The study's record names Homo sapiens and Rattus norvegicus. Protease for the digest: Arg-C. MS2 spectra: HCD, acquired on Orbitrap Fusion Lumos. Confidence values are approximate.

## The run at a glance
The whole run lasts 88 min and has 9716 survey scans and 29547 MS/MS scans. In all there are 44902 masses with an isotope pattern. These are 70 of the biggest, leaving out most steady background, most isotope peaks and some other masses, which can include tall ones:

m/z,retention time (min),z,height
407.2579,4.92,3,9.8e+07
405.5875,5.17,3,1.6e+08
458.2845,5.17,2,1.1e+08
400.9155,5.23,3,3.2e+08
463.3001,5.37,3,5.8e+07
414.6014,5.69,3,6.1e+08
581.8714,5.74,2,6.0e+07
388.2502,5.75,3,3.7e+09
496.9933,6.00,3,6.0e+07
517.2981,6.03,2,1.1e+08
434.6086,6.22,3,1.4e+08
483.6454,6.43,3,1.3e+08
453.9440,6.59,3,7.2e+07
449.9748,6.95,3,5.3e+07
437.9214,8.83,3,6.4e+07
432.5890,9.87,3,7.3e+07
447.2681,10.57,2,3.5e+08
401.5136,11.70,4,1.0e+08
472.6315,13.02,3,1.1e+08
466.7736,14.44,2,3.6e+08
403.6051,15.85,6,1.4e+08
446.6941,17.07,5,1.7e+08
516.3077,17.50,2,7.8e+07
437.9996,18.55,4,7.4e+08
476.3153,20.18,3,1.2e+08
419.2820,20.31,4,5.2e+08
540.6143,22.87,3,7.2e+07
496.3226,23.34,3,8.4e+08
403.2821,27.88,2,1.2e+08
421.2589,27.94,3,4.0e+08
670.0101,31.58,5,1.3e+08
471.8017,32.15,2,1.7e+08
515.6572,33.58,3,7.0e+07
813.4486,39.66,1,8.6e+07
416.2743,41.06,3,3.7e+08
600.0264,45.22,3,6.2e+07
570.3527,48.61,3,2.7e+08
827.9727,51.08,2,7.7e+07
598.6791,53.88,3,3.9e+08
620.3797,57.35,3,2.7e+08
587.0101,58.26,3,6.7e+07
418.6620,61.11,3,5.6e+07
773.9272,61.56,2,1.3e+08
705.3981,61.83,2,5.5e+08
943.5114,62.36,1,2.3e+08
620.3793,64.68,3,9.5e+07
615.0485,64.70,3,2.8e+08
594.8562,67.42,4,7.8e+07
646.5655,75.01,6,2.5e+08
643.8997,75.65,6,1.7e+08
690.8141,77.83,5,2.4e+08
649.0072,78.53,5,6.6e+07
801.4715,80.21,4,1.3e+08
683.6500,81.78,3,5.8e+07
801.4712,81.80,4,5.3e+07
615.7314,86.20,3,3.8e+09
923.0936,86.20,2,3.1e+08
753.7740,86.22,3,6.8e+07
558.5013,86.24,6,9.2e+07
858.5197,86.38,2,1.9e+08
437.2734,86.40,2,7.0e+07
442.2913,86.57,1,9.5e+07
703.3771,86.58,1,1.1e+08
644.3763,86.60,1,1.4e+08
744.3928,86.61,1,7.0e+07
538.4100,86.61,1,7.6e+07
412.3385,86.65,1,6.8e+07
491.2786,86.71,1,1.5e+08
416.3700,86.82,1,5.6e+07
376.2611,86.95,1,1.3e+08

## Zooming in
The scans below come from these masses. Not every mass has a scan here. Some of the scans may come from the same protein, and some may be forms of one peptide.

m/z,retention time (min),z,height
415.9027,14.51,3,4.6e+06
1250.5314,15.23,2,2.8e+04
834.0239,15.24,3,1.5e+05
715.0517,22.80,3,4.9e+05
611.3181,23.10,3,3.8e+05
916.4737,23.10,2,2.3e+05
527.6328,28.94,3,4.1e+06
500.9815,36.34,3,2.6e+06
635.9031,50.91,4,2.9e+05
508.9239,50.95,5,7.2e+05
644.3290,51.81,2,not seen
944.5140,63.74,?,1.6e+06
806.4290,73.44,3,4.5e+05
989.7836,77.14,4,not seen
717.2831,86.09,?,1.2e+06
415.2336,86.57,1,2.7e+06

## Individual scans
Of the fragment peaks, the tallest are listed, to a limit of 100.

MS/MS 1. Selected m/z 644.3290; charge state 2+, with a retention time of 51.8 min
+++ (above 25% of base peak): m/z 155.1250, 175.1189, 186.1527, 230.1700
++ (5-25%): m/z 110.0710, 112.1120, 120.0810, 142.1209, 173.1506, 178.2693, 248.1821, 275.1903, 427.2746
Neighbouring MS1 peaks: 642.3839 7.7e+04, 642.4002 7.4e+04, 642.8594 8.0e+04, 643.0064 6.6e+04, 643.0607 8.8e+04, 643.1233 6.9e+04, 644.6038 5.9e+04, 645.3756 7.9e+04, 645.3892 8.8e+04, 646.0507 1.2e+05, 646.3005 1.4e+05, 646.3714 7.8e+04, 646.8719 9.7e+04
Fragment ions: nothing assigned
Suggested sequence: no confident match

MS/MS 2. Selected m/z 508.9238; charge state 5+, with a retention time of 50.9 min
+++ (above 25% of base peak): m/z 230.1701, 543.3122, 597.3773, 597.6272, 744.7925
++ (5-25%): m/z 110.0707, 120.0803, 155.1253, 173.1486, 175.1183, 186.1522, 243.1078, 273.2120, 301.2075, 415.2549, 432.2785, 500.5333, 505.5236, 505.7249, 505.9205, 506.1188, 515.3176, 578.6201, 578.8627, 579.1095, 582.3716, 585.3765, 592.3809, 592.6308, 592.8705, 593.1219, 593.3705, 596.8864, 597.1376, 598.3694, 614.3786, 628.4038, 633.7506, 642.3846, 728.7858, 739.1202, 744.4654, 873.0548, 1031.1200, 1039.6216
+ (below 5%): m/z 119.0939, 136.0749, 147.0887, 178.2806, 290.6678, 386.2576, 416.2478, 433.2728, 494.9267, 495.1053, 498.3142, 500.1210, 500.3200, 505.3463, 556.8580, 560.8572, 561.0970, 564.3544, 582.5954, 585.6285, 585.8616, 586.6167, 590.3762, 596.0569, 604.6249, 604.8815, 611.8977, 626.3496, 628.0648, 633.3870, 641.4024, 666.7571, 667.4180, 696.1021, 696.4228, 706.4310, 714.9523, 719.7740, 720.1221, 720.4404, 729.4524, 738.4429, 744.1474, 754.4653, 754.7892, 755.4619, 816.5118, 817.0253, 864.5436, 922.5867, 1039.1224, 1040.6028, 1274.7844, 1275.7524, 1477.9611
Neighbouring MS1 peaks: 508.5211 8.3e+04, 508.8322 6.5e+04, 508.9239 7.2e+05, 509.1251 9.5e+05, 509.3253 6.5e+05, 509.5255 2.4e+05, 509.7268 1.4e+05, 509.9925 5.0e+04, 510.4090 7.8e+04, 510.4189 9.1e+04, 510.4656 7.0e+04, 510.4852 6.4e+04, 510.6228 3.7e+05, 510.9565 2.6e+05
Fragment ions: immonium F at 120.0803, y1 at 175.1183, tag ion at 230.1701, a1 at 273.2120, b1 at 301.2075, b2 at 415.2549, precursor-NH3^5+ at 505.5236, precursor-NH3^5+ M+1 at 505.7249, a3 at 515.3176, b3 at 543.3122, b6^2+ at 556.8580, y6-NH3^2+ at 582.3716, b10^3+ at 592.3809, y9^3+ at 596.0569, y10^3+ at 633.7506, y7^2+ at 641.4024, b4 at 642.3846, y11^3+ at 666.7571, y8-NH3^2+ at 706.4310, y8^2+ at 714.9523, b5-NH3 at 738.4429, b5 at 755.4619
Suggested sequence: [+229.1629]-ANQVLK[+229.1629]FTK[+229.1629]GK[+229.1629]SFR (confidence 99%)

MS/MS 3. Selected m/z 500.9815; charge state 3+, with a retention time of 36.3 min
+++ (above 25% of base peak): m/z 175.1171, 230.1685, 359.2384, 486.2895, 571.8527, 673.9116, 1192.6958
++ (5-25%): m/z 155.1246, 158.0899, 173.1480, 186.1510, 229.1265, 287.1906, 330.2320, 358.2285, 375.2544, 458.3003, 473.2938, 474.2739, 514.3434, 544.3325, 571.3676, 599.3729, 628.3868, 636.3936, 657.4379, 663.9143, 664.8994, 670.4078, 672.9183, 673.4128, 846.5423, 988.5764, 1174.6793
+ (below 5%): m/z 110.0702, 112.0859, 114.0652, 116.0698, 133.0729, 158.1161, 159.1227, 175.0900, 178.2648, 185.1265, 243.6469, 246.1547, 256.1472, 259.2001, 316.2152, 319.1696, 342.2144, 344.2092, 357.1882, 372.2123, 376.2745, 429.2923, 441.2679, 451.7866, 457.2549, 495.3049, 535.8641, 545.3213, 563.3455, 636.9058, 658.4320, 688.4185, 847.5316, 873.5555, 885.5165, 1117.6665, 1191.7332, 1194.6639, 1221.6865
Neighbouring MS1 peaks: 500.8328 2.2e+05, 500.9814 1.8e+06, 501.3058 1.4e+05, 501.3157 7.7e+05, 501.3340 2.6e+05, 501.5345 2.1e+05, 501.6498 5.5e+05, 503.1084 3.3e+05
Fragment ions: immonium R-NH3 at 112.0859, y1-NH3 at 158.0899, y1 at 175.1171, int(LA) at 185.1265, y2-NH3 at 229.1265, tag ion at 230.1685, y2 at 246.1547, a1 at 259.2001, b1 at 287.1906, a2 at 330.2320, y3-NH3 at 342.2144, b2 at 358.2285, y3 at 359.2384, y6^2+ at 451.7866, a3 at 458.3003, int(K[+229.1629]D) at 473.2938, y4 at 474.2739, b3 at 486.2895, precursor-NH3^3+ at 495.3049, b6^2+ at 514.3434, int(AK[+229.1629]D) at 544.3325, b7-NH3^2+ at 563.3455, b7^2+ at 571.8527, b4 at 599.3729, b8^2+ at 628.3868, b9^2+ at 663.9143, b5 at 670.4078
Suggested sequence: [+229.1629]-GAQLAK[+229.1629]DIAR (confidence 99%)

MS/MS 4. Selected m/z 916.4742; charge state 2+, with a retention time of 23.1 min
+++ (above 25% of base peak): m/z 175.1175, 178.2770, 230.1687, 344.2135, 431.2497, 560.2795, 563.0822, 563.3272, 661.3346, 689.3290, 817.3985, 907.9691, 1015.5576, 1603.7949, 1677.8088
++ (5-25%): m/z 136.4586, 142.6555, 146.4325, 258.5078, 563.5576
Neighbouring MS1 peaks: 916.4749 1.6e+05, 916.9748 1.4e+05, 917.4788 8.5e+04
Fragment ions: y1 at 175.1175, tag ion at 230.1687, b1 at 344.2135, b2 at 431.2497, b3 at 560.2795, a4 at 661.3346, b4 at 689.3290, b5 at 817.3985, precursor-NH3^2+ at 907.9691, y10 at 1015.5576
Suggested sequence: [+229.1629]-NSEEQPSGGTTVLQR (confidence 90%)

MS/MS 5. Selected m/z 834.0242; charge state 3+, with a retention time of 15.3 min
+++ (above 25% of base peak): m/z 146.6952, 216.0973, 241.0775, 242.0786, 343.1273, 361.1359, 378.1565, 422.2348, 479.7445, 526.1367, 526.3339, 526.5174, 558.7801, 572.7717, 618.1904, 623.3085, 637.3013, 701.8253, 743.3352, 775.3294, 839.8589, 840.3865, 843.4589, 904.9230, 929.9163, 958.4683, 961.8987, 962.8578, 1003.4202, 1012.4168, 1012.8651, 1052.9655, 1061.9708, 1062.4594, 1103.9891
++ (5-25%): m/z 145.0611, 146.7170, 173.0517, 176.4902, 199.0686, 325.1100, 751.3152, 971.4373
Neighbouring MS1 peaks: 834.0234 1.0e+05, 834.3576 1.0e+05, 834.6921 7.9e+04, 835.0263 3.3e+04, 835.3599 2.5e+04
Fragment ions: y2-H2O at 145.0611, int(TN) at 216.0973, y4-NH3 at 361.1359, y4 at 378.1565, b6^2+ at 422.2348, b7^2+ at 479.7445, b9^2+ at 572.7717, b10^2+ at 637.3013, b11^2+ at 701.8253, b12^2+ at 775.3294, b13^2+ at 839.8589, b6 at 843.4589, b7 at 958.4683, b15^2+ at 961.8987, b16-H2O^2+ at 1003.4202, b16^2+ at 1012.4168, b17^2+ at 1061.9708
Suggested sequence: [+229.1629]-RSGPTDDGEEEM[+15.9949]EEDTVTNGS (confidence 99%)

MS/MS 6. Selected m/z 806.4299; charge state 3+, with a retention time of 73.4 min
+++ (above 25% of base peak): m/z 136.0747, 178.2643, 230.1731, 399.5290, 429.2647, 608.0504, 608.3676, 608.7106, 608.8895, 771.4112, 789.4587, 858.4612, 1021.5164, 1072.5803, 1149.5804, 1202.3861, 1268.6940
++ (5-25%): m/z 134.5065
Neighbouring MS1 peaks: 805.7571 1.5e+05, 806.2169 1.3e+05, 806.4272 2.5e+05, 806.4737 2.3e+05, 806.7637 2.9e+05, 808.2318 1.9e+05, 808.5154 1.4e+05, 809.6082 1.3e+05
Fragment ions: immonium Y at 136.0747, b2 at 429.2647, b6 at 771.4112, y7 at 789.4587, b7 at 858.4612, b8 at 1021.5164, y10 at 1072.5803, b9 at 1149.5804, y12 at 1268.6940
Suggested sequence: [+229.1629]-AQPSSASYQPVPADPFAIVSR (confidence 90%)

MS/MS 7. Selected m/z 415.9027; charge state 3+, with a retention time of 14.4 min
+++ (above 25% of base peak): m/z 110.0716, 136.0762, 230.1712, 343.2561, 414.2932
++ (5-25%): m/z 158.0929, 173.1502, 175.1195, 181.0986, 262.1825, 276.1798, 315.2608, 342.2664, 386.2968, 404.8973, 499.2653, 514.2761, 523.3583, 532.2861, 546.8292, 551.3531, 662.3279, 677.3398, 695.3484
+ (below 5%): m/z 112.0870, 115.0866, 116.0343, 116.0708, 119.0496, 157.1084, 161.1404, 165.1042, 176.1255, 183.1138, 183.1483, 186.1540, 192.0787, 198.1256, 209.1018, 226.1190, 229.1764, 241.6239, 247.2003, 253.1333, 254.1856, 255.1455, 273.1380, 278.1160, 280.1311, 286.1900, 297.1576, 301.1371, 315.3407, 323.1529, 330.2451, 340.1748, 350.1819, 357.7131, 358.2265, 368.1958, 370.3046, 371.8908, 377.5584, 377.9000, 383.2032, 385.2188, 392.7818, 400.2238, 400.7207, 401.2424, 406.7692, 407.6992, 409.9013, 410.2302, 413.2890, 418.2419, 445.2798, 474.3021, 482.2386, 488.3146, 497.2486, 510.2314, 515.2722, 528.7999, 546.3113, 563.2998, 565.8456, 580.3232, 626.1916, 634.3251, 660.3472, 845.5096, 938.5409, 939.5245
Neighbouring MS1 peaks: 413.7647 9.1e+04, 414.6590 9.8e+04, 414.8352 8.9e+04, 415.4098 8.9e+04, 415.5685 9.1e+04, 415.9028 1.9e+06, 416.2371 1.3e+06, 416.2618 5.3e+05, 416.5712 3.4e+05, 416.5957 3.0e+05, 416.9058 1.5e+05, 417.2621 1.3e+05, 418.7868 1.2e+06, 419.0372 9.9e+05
Fragment ions: nothing assigned
Suggested sequence: no confident match

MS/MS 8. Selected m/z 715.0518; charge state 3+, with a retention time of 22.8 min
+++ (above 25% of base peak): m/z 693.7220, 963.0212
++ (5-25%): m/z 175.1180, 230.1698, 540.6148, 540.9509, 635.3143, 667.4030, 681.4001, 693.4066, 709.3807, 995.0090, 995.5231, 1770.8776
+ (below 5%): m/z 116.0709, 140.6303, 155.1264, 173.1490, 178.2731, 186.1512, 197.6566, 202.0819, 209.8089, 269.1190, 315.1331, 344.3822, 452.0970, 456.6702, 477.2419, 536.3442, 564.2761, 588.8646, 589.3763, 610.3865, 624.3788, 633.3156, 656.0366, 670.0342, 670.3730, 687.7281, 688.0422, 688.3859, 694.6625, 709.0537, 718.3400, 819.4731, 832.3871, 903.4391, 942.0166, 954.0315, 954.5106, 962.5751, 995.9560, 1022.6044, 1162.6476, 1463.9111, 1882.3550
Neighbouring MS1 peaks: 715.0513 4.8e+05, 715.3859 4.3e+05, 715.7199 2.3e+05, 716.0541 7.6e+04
Fragment ions: y1 at 175.1180, tag ion at 230.1698, b3 at 315.1331, y4 at 477.2419, y5 at 564.2761, b6^2+ at 588.8646, b7^2+ at 624.3788, y6 at 635.3143, b8^2+ at 681.4001, precursor-CH4SO^3+ at 693.7220, precursor-H2O^3+ at 709.0537, precursor-NH3^3+ at 709.3807, y8-CH4SO at 832.3871, y13-H2O^2+ at 963.0212
Suggested sequence: [+42.0106]-ASNFK[+229.1629]K[+229.1629]ANM[+15.9949]ASSSQR (confidence 99%)

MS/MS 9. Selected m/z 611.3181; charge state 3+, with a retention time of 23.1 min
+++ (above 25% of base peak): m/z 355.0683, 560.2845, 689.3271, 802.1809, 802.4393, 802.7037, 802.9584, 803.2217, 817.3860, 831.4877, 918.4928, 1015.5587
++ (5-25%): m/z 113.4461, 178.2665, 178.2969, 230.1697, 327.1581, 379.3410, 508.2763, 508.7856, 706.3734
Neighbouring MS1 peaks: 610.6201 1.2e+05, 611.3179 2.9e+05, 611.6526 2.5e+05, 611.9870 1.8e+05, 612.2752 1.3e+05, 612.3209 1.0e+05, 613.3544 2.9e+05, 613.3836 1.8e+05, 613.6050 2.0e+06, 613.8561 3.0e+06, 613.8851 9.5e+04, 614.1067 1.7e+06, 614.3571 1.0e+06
Same neutral mass as scan 4, at another charge and at about the same time. Recurring here: that scan's b3, b4, b5 and y10.
Fragment ions: tag ion at 230.1697, y10^2+ at 508.2763, b3 at 560.2845, b4 at 689.3271, b5 at 817.3860, y9 at 918.4928, y10 at 1015.5587
Suggested sequence: [+229.1629]-NSEEQPSGGTTVLQR (confidence 90%)

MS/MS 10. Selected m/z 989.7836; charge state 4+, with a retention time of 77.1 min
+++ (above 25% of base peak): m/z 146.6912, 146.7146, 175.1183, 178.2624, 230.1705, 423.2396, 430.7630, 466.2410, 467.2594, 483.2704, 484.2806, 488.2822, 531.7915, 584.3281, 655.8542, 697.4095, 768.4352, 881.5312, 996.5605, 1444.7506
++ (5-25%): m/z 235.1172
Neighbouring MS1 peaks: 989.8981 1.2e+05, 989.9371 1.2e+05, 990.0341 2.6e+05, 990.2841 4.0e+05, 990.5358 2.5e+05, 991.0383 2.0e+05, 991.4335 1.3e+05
Fragment ions: y1 at 175.1183, tag ion at 230.1705, b4^2+ at 430.7630, y4-NH3 at 466.2410, y4 at 483.2704, b5^2+ at 488.2822, b6^2+ at 531.7915, y5 at 584.3281, y6 at 697.4095, y7 at 768.4352, y8 at 881.5312, y9 at 996.5605, y13 at 1444.7506
Suggested sequence: [+229.1629]-K[+229.1629]GTDDSM[+15.9949]TLQSQK[+229.1629]FQIGDYLDIAITPPNR (confidence 90%)

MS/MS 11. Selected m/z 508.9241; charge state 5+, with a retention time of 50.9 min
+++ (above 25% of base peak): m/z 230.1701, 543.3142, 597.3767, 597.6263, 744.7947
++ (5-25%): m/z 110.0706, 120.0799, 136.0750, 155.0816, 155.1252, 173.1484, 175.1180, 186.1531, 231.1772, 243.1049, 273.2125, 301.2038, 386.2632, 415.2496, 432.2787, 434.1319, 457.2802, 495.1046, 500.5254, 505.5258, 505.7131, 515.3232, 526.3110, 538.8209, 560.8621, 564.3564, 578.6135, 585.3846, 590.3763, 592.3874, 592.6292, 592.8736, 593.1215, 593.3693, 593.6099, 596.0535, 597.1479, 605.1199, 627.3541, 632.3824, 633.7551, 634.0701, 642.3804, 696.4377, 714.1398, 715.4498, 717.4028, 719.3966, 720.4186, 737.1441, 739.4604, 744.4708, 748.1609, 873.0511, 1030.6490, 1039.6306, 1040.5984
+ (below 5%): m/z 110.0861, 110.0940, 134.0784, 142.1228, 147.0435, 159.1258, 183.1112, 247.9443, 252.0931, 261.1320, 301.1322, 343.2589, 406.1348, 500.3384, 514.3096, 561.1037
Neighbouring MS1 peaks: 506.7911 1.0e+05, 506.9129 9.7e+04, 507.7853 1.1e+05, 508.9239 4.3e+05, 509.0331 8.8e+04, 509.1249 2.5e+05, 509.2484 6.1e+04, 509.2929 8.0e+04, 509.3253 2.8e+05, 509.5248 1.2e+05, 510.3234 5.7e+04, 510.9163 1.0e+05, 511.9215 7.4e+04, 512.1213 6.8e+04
Same precursor as scan 2 and at about the same time. Shared peaks include scan 2's b1, b2, b3, b4, b10^3+, y1, y9^3+ and y10^3+.
Fragment ions: immonium F at 120.0799, y1 at 175.1180, tag ion at 230.1701, a1 at 273.2125, b1 at 301.2038, b2 at 415.2496, precursor-NH3^5+ at 505.5258, a3 at 515.3232, b3 at 543.3142, b10^3+ at 592.3874, y9^3+ at 596.0535, y10^3+ at 633.7551, b4 at 642.3804
Suggested sequence: [+229.1629]-ANQVLK[+229.1629]FTK[+229.1629]GK[+229.1629]SFR (confidence 98%)

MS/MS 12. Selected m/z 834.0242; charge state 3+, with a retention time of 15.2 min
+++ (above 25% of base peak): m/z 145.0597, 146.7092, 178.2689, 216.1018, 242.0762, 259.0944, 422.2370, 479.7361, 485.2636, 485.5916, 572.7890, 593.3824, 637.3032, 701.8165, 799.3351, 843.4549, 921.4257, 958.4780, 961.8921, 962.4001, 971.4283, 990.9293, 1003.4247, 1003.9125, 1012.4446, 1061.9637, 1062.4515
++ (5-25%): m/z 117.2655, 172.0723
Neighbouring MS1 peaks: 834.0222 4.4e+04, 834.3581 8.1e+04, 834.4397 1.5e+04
Same precursor as scan 5 and at about the same time. Recurring here: that scan's b6, b6^2+, b7, b7^2+, b10^2+, b11^2+, b15^2+ and b17^2+.
Fragment ions: y2-H2O at 145.0597, int(NG) at 172.0723, int(EE) at 259.0944, b6^2+ at 422.2370, b7^2+ at 479.7361, b10^2+ at 637.3032, b11^2+ at 701.8165, b6 at 843.4549, b7 at 958.4780, b15^2+ at 961.8921, b15^2+ M+1 at 962.4001, b16-H2O^2+ at 1003.4247, b16-NH3^2+ at 1003.9125, b17^2+ at 1061.9637
Suggested sequence: [+229.1629]-RSGPTDDGEEEM[+15.9949]EEDTVTNGS (confidence 90%)

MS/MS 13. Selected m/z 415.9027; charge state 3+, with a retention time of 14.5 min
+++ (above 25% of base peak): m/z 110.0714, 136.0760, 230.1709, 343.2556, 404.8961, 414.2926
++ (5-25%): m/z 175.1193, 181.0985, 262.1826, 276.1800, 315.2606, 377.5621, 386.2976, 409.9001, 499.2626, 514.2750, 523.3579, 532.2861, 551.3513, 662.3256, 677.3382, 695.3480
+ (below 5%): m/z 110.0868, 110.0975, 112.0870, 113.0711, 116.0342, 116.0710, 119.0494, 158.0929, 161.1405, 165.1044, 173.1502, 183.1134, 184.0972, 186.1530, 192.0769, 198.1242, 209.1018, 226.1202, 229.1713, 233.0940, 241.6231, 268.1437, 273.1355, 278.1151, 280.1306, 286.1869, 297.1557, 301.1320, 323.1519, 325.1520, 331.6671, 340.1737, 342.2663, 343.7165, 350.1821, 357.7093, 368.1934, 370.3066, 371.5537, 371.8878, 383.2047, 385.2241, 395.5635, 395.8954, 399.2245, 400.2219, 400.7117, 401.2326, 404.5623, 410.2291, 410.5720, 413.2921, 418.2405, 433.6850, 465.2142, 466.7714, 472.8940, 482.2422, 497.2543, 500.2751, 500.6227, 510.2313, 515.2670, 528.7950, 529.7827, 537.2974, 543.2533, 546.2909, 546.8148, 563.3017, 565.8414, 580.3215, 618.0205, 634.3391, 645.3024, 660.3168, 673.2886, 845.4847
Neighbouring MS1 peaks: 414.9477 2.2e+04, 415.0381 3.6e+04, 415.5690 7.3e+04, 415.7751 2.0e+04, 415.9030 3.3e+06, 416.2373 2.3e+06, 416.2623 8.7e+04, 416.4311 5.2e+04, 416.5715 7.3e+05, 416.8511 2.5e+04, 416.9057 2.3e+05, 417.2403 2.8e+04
Fragment ions: nothing assigned
Suggested sequence: unassigned

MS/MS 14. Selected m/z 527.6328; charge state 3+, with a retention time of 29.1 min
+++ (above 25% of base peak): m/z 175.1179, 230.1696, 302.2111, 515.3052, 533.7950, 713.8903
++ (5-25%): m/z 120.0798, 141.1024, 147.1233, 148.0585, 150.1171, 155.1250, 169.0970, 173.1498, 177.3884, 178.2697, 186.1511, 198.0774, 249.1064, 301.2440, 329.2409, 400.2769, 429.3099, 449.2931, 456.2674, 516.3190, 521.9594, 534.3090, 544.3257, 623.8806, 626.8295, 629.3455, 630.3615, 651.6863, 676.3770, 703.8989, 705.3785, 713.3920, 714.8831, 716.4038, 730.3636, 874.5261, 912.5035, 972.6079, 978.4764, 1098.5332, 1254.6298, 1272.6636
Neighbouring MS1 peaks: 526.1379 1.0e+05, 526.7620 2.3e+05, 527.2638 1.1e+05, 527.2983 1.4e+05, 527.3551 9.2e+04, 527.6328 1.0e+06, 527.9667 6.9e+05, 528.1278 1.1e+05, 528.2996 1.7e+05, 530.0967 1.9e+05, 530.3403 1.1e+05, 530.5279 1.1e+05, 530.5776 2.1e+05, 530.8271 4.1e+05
Fragment ions: immonium F at 120.0798, y1 at 175.1179, tag ion at 230.1696, a1 at 301.2440, y3^2+ at 302.2111, b1 at 329.2409, b2 at 400.2769, b3 at 515.3052, precursor-NH3^3+ at 521.9594, y7^2+ at 533.7950, y9^2+ at 626.8295, b4 at 629.3455, b9^2+ at 703.8989, b7 at 978.4764
Suggested sequence: [+229.1629]-VADNSFDAK[+229.1629]R (confidence 98%)

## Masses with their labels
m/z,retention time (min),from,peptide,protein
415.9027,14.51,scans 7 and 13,no label,-
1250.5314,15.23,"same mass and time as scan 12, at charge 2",[+229.1629]-RSGPTDDGEEEM[+15.9949]EEDTVTNGS,SNRPA1
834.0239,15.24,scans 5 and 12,[+229.1629]-RSGPTDDGEEEM[+15.9949]EEDTVTNGS,SNRPA1
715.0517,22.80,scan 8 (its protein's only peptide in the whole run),[+42.0106]-ASNFK[+229.1629]K[+229.1629]ANM[+15.9949]ASSSQR,CETN2 (rests on one peptide)
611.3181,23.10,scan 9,[+229.1629]-NSEEQPSGGTTVLQR,AMOT
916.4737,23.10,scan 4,[+229.1629]-NSEEQPSGGTTVLQR,AMOT
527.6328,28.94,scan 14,[+229.1629]-VADNSFDAK[+229.1629]R,NOLC1
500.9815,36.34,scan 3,[+229.1629]-GAQLAK[+229.1629]DIAR,SNRPA1
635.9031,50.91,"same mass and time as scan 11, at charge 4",[+229.1629]-ANQVLK[+229.1629]FTK[+229.1629]GK[+229.1629]SFR,NOLC1
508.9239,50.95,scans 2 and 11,[+229.1629]-ANQVLK[+229.1629]FTK[+229.1629]GK[+229.1629]SFR,NOLC1
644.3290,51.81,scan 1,no label,-
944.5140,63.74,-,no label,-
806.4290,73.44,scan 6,[+229.1629]-AQPSSASYQPVPADPFAIVSR,AMOT
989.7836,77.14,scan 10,[+229.1629]-K[+229.1629]GTDDSM[+15.9949]TLQSQK[+229.1629]FQIGDYLDIAITPPNR,SAP18 (or a close relative)
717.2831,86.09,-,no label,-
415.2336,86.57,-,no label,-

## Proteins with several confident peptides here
- Scans 2, 11 and 14: 2 peptides of Nucleolar and coiled-body phosphoprotein 1 (NOLC1, Q14978, Homo sapiens). These scans cover residues 639-648 and 658-671 of its 699 residues.
- Scans 3, 5 and 12: 2 peptides of U2 small nuclear ribonucleoprotein A' (SNRPA1, P09661, Homo sapiens). These scans cover residues 167-176 and 235-255 of its 255 residues.
- Scans 4, 6 and 9: 2 peptides of Angiomotin (AMOT, Q4VCS5, Homo sapiens). These scans cover residues 3-17 and 413-433 of its 1084 residues.